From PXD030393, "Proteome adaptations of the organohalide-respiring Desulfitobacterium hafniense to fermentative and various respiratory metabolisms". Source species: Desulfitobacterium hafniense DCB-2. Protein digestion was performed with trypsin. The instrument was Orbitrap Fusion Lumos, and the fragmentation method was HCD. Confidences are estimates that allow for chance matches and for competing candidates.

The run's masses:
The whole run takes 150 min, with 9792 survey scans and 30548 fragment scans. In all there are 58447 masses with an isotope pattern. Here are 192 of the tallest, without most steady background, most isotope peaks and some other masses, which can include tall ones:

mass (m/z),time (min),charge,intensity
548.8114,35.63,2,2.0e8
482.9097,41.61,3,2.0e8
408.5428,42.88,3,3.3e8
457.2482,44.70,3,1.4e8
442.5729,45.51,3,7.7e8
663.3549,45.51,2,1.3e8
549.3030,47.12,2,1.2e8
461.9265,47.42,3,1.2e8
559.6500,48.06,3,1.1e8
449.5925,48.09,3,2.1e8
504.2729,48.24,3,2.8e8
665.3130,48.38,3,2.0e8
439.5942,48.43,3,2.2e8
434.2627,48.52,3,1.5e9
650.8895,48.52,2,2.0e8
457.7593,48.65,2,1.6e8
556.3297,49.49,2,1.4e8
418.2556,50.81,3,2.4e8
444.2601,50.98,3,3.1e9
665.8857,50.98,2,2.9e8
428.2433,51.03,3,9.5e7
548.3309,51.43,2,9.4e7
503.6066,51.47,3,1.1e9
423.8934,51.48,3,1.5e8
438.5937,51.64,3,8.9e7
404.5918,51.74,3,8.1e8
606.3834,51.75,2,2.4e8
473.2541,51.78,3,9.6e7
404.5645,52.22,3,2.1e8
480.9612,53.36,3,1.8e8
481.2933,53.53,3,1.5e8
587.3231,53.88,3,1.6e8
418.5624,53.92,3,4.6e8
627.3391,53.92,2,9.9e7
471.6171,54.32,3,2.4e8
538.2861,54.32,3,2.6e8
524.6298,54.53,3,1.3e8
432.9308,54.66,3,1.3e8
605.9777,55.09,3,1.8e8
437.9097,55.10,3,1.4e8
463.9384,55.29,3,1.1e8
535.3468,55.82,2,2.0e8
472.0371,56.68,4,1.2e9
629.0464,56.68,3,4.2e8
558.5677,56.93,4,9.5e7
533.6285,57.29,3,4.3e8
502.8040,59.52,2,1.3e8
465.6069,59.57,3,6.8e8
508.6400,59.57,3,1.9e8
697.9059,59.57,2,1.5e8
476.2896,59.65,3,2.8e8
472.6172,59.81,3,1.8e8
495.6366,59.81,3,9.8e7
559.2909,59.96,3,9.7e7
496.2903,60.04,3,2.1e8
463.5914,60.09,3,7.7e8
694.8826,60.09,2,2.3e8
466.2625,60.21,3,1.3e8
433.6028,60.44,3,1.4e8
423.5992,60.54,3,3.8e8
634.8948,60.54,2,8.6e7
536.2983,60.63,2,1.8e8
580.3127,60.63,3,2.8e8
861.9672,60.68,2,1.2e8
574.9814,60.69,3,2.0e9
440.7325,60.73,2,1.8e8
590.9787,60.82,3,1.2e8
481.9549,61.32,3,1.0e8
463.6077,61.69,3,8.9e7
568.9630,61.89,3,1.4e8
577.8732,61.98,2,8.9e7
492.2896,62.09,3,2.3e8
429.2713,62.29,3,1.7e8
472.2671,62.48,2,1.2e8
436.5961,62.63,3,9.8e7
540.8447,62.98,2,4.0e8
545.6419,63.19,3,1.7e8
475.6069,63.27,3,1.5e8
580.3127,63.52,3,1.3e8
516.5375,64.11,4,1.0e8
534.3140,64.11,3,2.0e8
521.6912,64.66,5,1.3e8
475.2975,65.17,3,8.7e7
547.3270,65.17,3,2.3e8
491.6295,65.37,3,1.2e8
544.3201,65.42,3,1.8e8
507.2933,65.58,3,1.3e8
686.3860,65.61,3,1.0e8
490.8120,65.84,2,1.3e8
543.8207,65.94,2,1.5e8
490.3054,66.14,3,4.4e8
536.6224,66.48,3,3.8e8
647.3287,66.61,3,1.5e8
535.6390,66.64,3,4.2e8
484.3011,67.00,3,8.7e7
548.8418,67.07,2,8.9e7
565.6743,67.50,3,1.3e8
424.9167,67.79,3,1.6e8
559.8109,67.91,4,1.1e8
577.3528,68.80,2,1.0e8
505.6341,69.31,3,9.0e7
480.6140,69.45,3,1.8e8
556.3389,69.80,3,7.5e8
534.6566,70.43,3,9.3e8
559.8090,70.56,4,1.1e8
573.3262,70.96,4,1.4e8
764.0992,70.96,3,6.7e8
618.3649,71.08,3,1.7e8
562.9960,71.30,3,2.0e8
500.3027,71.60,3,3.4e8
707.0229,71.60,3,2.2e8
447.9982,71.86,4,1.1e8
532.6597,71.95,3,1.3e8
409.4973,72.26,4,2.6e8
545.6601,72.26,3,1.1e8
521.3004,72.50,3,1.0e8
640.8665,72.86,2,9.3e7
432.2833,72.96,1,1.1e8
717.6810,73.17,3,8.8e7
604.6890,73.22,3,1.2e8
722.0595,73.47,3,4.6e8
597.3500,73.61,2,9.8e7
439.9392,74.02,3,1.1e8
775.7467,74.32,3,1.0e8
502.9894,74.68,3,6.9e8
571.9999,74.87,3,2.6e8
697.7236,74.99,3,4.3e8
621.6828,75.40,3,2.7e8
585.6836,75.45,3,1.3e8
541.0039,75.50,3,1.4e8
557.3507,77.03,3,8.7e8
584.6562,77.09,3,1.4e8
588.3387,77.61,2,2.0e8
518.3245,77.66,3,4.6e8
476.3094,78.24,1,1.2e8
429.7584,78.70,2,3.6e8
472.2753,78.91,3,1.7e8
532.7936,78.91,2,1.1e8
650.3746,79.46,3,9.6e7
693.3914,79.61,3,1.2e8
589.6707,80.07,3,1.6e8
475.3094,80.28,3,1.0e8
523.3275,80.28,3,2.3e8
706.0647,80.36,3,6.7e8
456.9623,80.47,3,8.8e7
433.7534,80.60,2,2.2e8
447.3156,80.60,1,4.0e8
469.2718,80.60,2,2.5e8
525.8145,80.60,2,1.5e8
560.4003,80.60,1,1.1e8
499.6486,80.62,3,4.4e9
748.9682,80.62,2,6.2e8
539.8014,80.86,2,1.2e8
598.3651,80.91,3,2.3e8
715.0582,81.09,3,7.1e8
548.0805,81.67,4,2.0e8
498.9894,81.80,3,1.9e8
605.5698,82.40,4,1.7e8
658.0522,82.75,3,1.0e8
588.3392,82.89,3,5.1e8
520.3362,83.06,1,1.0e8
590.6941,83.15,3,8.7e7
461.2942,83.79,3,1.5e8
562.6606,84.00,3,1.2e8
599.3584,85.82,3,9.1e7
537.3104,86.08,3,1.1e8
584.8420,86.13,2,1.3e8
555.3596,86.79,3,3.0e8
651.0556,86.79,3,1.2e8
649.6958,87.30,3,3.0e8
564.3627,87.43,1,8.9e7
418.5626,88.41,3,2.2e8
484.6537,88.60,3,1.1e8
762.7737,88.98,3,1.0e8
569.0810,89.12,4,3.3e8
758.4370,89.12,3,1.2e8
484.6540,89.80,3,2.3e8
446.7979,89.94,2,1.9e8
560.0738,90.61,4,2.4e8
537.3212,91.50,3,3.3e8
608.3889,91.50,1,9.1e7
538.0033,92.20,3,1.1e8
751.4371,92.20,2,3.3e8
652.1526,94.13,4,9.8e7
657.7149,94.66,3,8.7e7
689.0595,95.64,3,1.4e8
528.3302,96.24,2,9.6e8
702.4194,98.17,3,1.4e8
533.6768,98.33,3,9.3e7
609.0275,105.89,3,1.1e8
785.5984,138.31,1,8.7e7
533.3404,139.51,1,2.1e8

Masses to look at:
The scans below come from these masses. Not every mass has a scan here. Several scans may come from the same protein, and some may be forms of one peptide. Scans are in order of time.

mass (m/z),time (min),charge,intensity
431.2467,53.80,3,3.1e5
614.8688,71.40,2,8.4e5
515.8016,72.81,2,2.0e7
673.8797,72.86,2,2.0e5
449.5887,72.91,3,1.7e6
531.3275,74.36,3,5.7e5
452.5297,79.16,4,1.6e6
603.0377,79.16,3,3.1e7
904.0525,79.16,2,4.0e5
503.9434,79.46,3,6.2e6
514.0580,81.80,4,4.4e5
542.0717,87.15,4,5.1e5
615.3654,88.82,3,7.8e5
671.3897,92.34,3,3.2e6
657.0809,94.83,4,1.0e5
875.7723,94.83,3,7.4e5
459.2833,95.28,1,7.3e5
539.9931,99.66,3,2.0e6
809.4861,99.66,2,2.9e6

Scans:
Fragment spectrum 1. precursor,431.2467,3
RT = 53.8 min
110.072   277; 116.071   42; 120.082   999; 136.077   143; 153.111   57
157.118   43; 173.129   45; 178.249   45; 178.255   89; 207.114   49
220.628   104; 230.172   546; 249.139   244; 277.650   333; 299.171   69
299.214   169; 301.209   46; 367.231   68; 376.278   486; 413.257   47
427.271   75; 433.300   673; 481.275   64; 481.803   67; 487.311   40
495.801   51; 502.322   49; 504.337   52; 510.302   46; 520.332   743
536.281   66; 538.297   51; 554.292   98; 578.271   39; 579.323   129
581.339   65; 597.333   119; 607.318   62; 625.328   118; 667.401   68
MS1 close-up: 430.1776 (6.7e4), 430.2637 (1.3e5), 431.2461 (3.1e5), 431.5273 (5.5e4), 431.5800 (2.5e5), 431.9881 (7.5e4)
Ranking:
#1 [TMT6plex]-H[Oxidation]GGGAFSGK[TMT6plex] - tentative
Source protein: S-adenosylmethionine synthase (metK, B8FSB9), if the peptide is right
Peaks accounted for:
110.072,imm H
120.082,imm F
220.628,b2^2
230.172,cleaved tag
249.139,b3^2
277.650,b4^2
376.278,y1
433.300,y2
502.322,y3-H2O
520.332,y3
536.281,b4-H2O
554.292,b4
597.333,a5
607.318,b5-H2O
625.328,b5
667.401,y4

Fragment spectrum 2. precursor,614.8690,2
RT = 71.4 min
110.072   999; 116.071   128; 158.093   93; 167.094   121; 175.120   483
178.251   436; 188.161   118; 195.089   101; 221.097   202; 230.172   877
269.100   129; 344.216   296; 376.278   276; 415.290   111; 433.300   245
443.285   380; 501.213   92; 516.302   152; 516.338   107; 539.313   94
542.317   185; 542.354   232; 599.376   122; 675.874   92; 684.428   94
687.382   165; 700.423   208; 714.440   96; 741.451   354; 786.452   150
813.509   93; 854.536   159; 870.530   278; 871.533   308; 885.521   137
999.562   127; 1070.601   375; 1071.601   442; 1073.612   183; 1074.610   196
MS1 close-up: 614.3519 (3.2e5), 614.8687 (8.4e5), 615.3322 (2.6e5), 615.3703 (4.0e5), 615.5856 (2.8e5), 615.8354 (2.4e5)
Ranking:
#1 [TMT6plex]-NVVAAGLAER - confident
Source protein: S-adenosylmethionine synthase (metK, B8FSB9)
Peaks accounted for:
158.093,y1-NH3
175.120,y1
230.172,cleaved tag
344.216,b1
415.290,a2
443.285,b2
542.354,b3
684.428,b5
687.382,y7
741.451,b6
786.452,y8
854.536,b7
885.521,y9

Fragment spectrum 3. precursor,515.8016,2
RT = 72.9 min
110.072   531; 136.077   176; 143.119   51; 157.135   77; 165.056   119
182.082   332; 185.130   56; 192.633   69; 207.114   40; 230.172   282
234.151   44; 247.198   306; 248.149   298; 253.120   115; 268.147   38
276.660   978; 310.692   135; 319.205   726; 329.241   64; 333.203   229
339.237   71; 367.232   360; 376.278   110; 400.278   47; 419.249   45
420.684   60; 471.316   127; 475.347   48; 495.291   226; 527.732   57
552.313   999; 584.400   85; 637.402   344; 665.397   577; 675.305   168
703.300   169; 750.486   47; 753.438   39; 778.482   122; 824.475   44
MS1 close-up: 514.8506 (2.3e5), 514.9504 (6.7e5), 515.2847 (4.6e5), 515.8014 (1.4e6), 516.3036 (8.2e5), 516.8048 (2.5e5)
Ranking:
#1 [TMT6plex]-HQGILAY - confident
Source protein: RNA methyltransferase, TrmH family, group 3 (Dhaf_0401, B8G1U5)
Peaks accounted for:
110.072,imm H
136.077,imm Y
157.135,internal-LA-CO
182.082,y1
185.130,internal-LA
230.172,cleaved tag
253.120,y2
333.203,b4^2
339.237,a1
367.232,b1
495.291,b2
552.313,b3
637.402,a4
665.397,b4
750.486,a5
778.482,b5

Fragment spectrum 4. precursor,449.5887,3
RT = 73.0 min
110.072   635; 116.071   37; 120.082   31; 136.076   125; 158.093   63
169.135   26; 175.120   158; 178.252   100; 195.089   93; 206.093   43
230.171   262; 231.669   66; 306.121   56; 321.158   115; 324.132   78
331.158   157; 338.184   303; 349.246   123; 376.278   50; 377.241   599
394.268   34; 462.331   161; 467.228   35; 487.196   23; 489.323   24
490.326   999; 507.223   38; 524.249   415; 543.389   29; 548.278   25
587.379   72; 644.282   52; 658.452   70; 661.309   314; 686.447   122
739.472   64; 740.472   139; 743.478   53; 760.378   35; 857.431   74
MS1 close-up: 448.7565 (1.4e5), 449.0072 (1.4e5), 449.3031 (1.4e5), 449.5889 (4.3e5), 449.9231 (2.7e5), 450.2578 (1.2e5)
Ranking:
#1 [TMT6plex]-FIPVHGEYR - confident
Source protein: Ribonuclease J (rnj, B8FQY7)
Peaks accounted for:
110.072,imm H
120.082,imm F
136.076,imm Y
158.093,y1-NH3
175.120,y1
195.089,internal-HG
230.171,cleaved tag
306.121,internal-HGE-H2O
321.158,y2-NH3
324.132,internal-HGE
331.158,y5^2
338.184,y2
349.246,a1
377.241,b1
462.331,a2
467.228,y3
487.196,internal-HGEY
490.326,b2
507.223,y4-NH3
524.249,y4
587.379,b3
644.282,y5-NH3
658.452,a4
661.309,y5
686.447,b4
760.378,y6
857.431,y7

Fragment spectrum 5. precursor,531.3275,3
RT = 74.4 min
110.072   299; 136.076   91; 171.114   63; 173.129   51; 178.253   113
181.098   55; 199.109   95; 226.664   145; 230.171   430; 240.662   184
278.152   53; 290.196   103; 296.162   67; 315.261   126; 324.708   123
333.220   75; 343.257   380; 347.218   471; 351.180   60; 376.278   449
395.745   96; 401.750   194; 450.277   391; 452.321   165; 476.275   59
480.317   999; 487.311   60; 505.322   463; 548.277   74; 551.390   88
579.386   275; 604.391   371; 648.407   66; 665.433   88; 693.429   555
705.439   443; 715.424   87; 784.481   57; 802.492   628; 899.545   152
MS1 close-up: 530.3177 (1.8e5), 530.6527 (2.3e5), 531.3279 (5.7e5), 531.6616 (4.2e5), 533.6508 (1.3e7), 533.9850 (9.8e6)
Ranking:
#1 [TMT6plex]-LHVNPPTVEK[TMT6plex] - confident
Source protein: ATPase associated with various cellular activities AAA_5 (Dhaf_4082, B8FT75)
Peaks accounted for:
110.072,imm H
171.114,internal-PT-CO
181.098,internal-PT-H2O
199.109,internal-PT
230.171,cleaved tag
240.662,b2^2
278.152,internal-PPT-H2O
290.196,b3^2
296.162,internal-PPT
315.261,a1
343.257,b1
347.218,b4^2
351.180,internal-HVN
376.278,y1
395.745,b5^2
401.750,y5^2
450.277,y6^2
452.321,a2
480.317,b2
487.311,y2-H2O
505.322,y2
551.390,a3
579.386,b3
604.391,y3
665.433,a4
693.429,b4
705.439,y4
784.481,y5-H2O
802.492,y5
899.545,y6

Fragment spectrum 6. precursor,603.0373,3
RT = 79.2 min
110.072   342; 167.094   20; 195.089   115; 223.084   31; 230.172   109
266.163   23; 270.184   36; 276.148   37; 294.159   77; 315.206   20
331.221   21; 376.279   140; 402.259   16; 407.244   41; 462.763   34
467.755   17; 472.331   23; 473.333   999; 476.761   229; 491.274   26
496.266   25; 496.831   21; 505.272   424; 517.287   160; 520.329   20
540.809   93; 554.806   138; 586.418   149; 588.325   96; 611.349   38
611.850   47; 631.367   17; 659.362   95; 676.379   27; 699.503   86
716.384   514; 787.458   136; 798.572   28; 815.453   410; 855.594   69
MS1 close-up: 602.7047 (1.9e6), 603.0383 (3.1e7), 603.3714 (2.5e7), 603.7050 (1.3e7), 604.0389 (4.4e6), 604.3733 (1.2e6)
Ranking:
#1 [TMT6plex]-TADAAGVHGVIIPK[TMT6plex] - confident
Source protein: RNA methyltransferase, TrmH family, group 3 (Dhaf_0401, B8G1U5)
Peaks accounted for:
110.072,imm H
167.094,internal-HG-CO
195.089,internal-HG
230.172,cleaved tag
270.184,internal-GVI
294.159,internal-GVH
331.221,b1
376.279,y1
402.259,b2
407.244,internal-HGVI
467.755,b8-H2O^2
473.333,y2
476.761,b8^2
496.266,b9-H2O^2
496.831,y7^2
505.272,b9^2
517.287,b3
554.806,b10^2
586.418,y3
588.325,b4
611.349,b11^2
611.850,b11^2 iso1
631.367,a5
659.362,b5
699.503,y4
716.384,b6
787.458,a7
798.572,y5
815.453,b7
855.594,y6

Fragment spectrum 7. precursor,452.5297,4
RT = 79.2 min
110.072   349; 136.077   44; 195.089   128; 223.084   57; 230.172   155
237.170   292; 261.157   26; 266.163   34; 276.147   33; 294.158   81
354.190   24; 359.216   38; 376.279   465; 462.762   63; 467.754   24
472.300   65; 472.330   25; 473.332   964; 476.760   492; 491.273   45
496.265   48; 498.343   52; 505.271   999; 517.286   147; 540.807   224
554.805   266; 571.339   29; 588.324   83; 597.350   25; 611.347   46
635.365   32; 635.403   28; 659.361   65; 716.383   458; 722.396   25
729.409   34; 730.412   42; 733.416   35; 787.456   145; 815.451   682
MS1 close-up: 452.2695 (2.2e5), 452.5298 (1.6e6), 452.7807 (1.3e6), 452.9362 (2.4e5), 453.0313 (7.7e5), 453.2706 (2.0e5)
Same neutral mass as scan 6, at another charge and at about the same time. The peaks in common include scan 6's b6, b7, b8^2, b9^2, b10^2, b11^2, y1 and y2.
Ranking:
#1 [TMT6plex]-TADAAGVHGVIIPK[TMT6plex] - confident
Source protein: RNA methyltransferase, TrmH family, group 3 (Dhaf_0401, B8G1U5)
Peaks accounted for:
110.072,imm H
195.089,internal-HG
230.172,cleaved tag
237.170,y2^2
294.158,internal-GVH
376.279,y1
467.754,b8-H2O^2
473.332,y2
476.760,b8^2
496.265,b9-H2O^2
505.271,b9^2
517.286,b3
554.805,b10^2
588.324,b4
611.347,b11^2
659.361,b5
716.383,b6
787.456,a7
815.451,b7

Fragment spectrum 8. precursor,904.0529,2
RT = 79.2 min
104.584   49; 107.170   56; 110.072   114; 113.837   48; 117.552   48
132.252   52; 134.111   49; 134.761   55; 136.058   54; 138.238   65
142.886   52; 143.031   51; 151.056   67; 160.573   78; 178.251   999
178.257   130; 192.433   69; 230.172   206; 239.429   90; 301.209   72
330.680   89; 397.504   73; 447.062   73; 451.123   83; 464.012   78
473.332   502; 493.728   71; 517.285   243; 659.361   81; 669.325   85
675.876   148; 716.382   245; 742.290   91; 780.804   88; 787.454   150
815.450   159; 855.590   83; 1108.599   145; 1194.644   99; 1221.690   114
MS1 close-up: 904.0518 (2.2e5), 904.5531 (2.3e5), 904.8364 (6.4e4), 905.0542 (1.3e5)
The same neutral mass as scan 6, in a different charge state and at about the same time. Shared peaks include that scan's b3, b5, b6, b7, y2 and y6.
Ranking:
#1 [TMT6plex]-TADAAGVHGVIIPK[TMT6plex] - confident
Source protein: RNA methyltransferase, TrmH family, group 3 (Dhaf_0401, B8G1U5)
Peaks accounted for:
110.072,imm H
230.172,cleaved tag
473.332,y2
517.285,b3
659.361,b5
716.382,b6
787.454,a7
815.450,b7
855.590,y6
1108.599,b10
1221.690,b11

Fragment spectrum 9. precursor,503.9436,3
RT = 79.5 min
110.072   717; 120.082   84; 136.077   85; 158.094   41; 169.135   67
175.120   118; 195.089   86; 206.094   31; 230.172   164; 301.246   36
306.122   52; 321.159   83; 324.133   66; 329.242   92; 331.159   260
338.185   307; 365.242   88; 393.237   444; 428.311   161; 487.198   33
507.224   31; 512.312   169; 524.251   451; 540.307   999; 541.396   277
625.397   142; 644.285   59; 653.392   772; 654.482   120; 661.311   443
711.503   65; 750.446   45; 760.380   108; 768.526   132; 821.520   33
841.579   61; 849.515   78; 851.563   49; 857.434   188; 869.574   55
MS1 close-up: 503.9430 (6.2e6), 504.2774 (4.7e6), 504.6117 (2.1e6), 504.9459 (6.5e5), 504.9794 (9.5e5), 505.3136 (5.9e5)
Compared with scan 4, this peptide measures about 163.06 Da heavier. The peaks in common include that scan's y1, y2, y4, y5, y5^2, y6 and y7. Shifted by that mass: that scan's b1 to 540.307 (b2 here), b2 to 653.392 (b3 here), b3 to 750.446 (b4 here), b4 to 849.515 (b5 here).
Ranking:
#1 [TMT6plex]-YFIPVHGEYR - confident
Source protein: Ribonuclease J (rnj, B8FQY7)
Peaks accounted for:
110.072,imm H
120.082,imm F
136.077,imm Y
158.094,y1-NH3
175.120,y1
195.089,internal-HG
230.172,cleaved tag
306.122,internal-HGE-H2O
321.159,y2-NH3
324.133,internal-HGE
331.159,y5^2
338.185,y2
365.242,a1
393.237,b1
487.198,internal-HGEY
507.224,y4-NH3
512.312,a2
524.251,y4
540.307,b2
625.397,a3
644.285,y5-NH3
653.392,b3
661.311,y5
750.446,b4
760.380,y6
821.520,a5
849.515,b5
857.434,y7

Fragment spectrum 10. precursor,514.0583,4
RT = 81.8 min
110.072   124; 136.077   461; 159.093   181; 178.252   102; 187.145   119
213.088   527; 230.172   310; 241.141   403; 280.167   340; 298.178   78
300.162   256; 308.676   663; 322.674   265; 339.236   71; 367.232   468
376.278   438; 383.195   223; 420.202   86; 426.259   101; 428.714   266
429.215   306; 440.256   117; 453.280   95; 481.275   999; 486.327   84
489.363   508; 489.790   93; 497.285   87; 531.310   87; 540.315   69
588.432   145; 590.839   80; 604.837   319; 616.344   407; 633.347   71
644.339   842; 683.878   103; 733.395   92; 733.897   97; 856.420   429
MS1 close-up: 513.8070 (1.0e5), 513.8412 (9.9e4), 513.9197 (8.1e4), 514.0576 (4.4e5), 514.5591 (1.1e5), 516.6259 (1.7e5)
Ranking:
#1 [TMT6plex]-LRENHVTEWAVLK[TMT6plex] - confident
Source protein: Ribonuclease J (rnj, B8FQY7)
Peaks accounted for:
110.072,imm H
159.093,imm W
230.172,cleaved tag
376.278,y1
440.256,b5^2
481.275,b6-NH3^2
489.363,y2
489.790,b6^2
531.310,b7-H2O^2
540.315,b7^2
588.432,y3
604.837,b8^2
733.395,b10^2
733.897,b10^2 iso1

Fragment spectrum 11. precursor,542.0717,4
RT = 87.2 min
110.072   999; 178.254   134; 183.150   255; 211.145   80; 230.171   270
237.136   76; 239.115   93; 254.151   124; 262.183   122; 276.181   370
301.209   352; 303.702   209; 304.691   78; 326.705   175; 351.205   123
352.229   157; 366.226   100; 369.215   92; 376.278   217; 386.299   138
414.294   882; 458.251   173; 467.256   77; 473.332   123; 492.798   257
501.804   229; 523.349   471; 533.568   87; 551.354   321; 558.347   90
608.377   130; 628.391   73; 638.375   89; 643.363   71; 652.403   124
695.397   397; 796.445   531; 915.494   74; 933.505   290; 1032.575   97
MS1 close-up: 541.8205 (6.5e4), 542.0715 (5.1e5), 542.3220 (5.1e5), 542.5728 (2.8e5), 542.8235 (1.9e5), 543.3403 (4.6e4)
Ranking:
#1 [TMT6plex]-AIHTPLGTIVHTGDFK[TMT6plex] - confident
Source protein: Ribonuclease J (rnj, B8FQY7)
Peaks accounted for:
110.072,imm H
183.150,internal-PL-CO
211.145,internal-PL
230.171,cleaved tag
237.136,internal-VH
239.115,internal-HT
276.181,b3^2
301.209,b1
326.705,b4^2
366.226,b5-H2O^2
369.215,internal-TPLG
376.278,y1
386.299,a2
414.294,b2
458.251,y6-H2O^2
467.256,y6^2
501.804,b8-H2O^2
523.349,y2
551.354,b3
558.347,b9-H2O^2
638.375,y3
643.363,y10-H2O^2
652.403,b4
695.397,y4
796.445,y5
915.494,y6-H2O
933.505,y6
1032.575,y7

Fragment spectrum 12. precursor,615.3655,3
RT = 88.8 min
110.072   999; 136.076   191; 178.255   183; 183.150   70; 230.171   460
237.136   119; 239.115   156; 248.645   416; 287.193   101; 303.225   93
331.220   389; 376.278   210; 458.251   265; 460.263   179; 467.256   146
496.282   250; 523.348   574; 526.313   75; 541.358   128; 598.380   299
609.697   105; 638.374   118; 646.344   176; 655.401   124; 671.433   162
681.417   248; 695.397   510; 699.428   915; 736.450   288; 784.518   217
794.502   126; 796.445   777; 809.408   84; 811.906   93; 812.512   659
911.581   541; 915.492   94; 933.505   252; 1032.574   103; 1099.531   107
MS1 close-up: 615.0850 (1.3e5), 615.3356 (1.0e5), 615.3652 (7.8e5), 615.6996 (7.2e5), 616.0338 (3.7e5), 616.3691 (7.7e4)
Compared with scan 11, the neutral mass is about 321.18 Da lighter. The peaks in common include that scan's y1, y2, y3, y4, y5, y6, y6^2 and y7. Moved by the same mass: scan 11's b4 to 331.220 (b1 here).
Ranking:
#1 [TMT6plex]-TPLGTIVHTGDFK[TMT6plex] - confident
Source protein: Ribonuclease J (rnj, B8FQY7)
Peaks accounted for:
110.072,imm H
230.171,cleaved tag
237.136,internal-VH
239.115,internal-HT
303.225,a1
331.220,b1
376.278,y1
458.251,y6-H2O^2
467.256,y6^2
523.348,y2
541.358,b3
598.380,b4
638.374,y3
671.433,a5
681.417,b5-H2O
695.397,y4
699.428,b5
784.518,a6
794.502,b6-H2O
796.445,y5
812.512,b6
911.581,b7
915.492,y6-H2O
933.505,y6
1032.574,y7

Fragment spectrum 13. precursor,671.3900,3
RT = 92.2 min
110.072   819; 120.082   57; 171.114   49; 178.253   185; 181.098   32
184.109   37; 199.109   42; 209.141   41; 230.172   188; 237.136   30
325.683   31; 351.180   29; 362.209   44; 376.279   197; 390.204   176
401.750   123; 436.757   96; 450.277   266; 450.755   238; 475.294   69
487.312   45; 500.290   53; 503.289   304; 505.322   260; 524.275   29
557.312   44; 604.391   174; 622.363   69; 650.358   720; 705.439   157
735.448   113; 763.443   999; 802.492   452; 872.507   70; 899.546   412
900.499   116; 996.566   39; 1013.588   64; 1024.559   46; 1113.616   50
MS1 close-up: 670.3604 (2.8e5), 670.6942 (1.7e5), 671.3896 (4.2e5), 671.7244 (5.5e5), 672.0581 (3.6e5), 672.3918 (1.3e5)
Against scan 5, this peptide measures about 420.19 Da heavier. Shared peaks include that scan's y1, y2, y3, y4, y5, y5^2, y6 and y6^2. Shifted by that mass, divided by the ion's charge: that scan's b1 to 763.443 (b4 here), b2 to 900.499 (b5 here), b2^2 to 450.755 (b5^2 here), b3^2 to 500.290 (b6^2 here), b4 to 1113.616 (b7 here).
Ranking:
#1 [TMT6plex]-C[Carbamidomethyl]IFLHVNPPTVEK[TMT6plex] - confident
Source protein: ATPase associated with various cellular activities AAA_5 (Dhaf_4082, B8FT75)
Peaks accounted for:
110.072,imm H
120.082,imm F
171.114,internal-PT-CO
181.098,internal-PT-H2O
199.109,internal-PT
209.141,internal-HV-CO
230.172,cleaved tag
237.136,internal-HV
351.180,internal-HVN
362.209,a1
376.279,y1
390.204,b1
401.750,y5^2
450.277,y6^2
450.755,b5^2
475.294,a2
487.312,y2-H2O
500.290,b6^2
503.289,b2
505.322,y2
524.275,internal-PPTVE
557.312,b7^2
604.391,y3
622.363,a3
650.358,b3
705.439,y4
735.448,a4
763.443,b4
802.492,y5
872.507,a5
899.546,y6
900.499,b5
996.566,y7-NH3
1013.588,y7
1113.616,b7

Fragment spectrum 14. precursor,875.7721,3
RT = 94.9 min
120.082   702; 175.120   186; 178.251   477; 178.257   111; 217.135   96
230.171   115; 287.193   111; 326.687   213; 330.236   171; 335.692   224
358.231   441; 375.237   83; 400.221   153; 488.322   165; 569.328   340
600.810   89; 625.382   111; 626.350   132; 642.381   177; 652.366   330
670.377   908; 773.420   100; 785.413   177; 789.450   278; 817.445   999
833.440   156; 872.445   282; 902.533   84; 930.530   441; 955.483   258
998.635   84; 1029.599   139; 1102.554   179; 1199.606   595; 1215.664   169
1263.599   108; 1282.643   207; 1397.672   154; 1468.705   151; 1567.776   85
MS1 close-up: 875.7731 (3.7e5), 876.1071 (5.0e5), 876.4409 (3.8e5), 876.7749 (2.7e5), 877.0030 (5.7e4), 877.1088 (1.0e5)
Ranking:
#1 [TMT6plex]-GAPNTFIVADM[Oxidation]PFM[Oxidation]SC[Carbamidomethyl]HLSIR - confident
Source protein: 3-methyl-2-oxobutanoate hydroxymethyltransferase (panB, B8G1S3)
Peaks accounted for:
120.082,imm F
175.120,y1
230.171,cleaved tag
287.193,b1
330.236,a2
358.231,b2
375.237,y3
488.322,y4
569.328,b4
625.382,y5
642.381,a5
652.366,b5-H2O
670.377,b5
785.413,y6
789.450,a6
817.445,b6
872.445,y7
902.533,a7
930.530,b7
955.483,y8-CH4SO
1029.599,b8
1102.554,y9-CH4SO
1199.606,y10-CH4SO
1215.664,b10
1263.599,y10

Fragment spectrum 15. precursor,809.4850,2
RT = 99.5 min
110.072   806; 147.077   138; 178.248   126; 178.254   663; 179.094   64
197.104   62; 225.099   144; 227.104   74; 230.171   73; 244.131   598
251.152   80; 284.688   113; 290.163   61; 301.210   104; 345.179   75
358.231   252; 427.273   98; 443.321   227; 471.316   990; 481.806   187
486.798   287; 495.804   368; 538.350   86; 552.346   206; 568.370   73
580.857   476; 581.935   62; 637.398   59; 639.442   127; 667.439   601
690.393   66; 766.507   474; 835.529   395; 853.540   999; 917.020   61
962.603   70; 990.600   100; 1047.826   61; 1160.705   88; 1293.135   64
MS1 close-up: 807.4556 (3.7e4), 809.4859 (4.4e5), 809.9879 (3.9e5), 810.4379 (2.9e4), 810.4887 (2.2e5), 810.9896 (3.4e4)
Ranking:
#1 [TMT6plex]-AGIPVVSHLGLTPQ - confident
Source protein: 3-methyl-2-oxobutanoate hydroxymethyltransferase (panB, B8G1S3)
Peaks accounted for:
110.072,imm H
147.077,y1
197.104,internal-SH-CO
225.099,internal-SH
227.104,y2-NH3
230.171,cleaved tag
244.131,y2
251.152,internal-HL
301.210,b1
345.179,y3
358.231,b2
443.321,a3
471.316,b3
486.798,b8-H2O^2
495.804,b8^2
552.346,b9^2
568.370,b4
580.857,b10^2
637.398,b11^2
639.442,a5
667.439,b5
766.507,b6
835.529,b7-H2O
853.540,b7
962.603,a8
990.600,b8
1160.705,b10

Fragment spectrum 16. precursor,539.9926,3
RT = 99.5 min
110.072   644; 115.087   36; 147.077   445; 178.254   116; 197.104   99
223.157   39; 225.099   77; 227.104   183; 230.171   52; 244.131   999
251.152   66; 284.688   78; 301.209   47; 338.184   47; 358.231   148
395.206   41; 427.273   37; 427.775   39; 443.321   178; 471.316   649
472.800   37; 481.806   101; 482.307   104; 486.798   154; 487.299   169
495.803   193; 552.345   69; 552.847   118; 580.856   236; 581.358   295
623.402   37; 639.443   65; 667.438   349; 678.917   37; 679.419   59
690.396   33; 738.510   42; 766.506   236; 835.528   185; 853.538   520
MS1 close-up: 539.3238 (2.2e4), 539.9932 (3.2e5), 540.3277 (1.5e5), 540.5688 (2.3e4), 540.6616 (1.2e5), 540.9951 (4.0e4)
The same neutral mass as scan 15, in a different charge state and at about the same time. The peaks in common include that scan's b5, b6, b7, b8^2, b9^2, b10^2, y1 and y2.
Ranking:
#1 [TMT6plex]-AGIPVVSHLGLTPQ - confident
Source protein: 3-methyl-2-oxobutanoate hydroxymethyltransferase (panB, B8G1S3)
Peaks accounted for:
110.072,imm H
147.077,y1
197.104,internal-SH-CO
223.157,internal-HL-CO
225.099,internal-SH
227.104,y2-NH3
230.171,cleaved tag
244.131,y2
251.152,internal-HL
301.209,b1
338.184,internal-SHL
358.231,b2
395.206,internal-SHLG
443.321,a3
471.316,b3
486.798,b8-H2O^2
487.299,b8-H2O^2 iso1
495.803,b8^2
552.345,b9^2
580.856,b10^2
581.358,b10^2 iso1
639.443,a5
667.438,b5
678.917,b12-H2O^2
679.419,b12-H2O^2 iso1
738.510,a6
766.506,b6
835.528,b7-H2O
853.538,b7

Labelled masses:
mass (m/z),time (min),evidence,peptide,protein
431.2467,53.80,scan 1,[TMT6plex]-H[Oxidation]GGGAFSGK[TMT6plex] (only a guess),"metK, if the peptide is right"
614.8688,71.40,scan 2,[TMT6plex]-NVVAAGLAER,metK
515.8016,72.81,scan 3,[TMT6plex]-HQGILAY,"RNA methyltransferase, TrmH family, group 3 (B8G1U5)"
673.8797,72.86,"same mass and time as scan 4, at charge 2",[TMT6plex]-FIPVHGEYR,rnj
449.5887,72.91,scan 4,[TMT6plex]-FIPVHGEYR,rnj
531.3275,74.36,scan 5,[TMT6plex]-LHVNPPTVEK[TMT6plex],ATPase associated with various cellular activities AAA_5 (B8FT75)
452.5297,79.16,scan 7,[TMT6plex]-TADAAGVHGVIIPK[TMT6plex],"RNA methyltransferase, TrmH family, group 3 (B8G1U5)"
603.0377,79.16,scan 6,[TMT6plex]-TADAAGVHGVIIPK[TMT6plex],"RNA methyltransferase, TrmH family, group 3 (B8G1U5)"
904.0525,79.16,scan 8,[TMT6plex]-TADAAGVHGVIIPK[TMT6plex],"RNA methyltransferase, TrmH family, group 3 (B8G1U5)"
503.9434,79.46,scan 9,[TMT6plex]-YFIPVHGEYR,rnj
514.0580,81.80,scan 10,[TMT6plex]-LRENHVTEWAVLK[TMT6plex],rnj
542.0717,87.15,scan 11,[TMT6plex]-AIHTPLGTIVHTGDFK[TMT6plex],rnj
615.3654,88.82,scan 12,[TMT6plex]-TPLGTIVHTGDFK[TMT6plex],rnj
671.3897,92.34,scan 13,[TMT6plex]-C[Carbamidomethyl]IFLHVNPPTVEK[TMT6plex],ATPase associated with various cellular activities AAA_5 (B8FT75)
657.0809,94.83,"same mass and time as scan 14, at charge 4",[TMT6plex]-GAPNTFIVADM[Oxidation]PFM[Oxidation]SC[Carbamidomethyl]HLSIR,panB
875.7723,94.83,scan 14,[TMT6plex]-GAPNTFIVADM[Oxidation]PFM[Oxidation]SC[Carbamidomethyl]HLSIR,panB
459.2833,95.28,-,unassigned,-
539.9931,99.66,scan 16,[TMT6plex]-AGIPVVSHLGLTPQ,panB
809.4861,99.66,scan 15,[TMT6plex]-AGIPVVSHLGLTPQ,panB

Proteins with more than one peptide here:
- Scans 3, 6, 7 and 8: 2 peptides of RNA methyltransferase, TrmH family, group 3 (Dhaf_0401, B8G1U5). These scans cover residues 67-73 and 116-129 of its 246 residues.
- Scans 4, 9, 10, 11 and 12: 5 peptides of Ribonuclease J (rnj, B8FQY7). These scans cover residues 148-163, 383-392 and 513-525 of its 554 residues.
- Scans 5 and 13: 2 peptides of ATPase associated with various cellular activities AAA_5 (Dhaf_4082, B8FT75). These scans cover residues 187-199 of its 294 residues.
- Scans 14, 15 and 16: 2 peptides of 3-methyl-2-oxobutanoate hydroxymethyltransferase (panB, B8G1S3). These scans cover residues 73-93 and 129-142 of its 278 residues.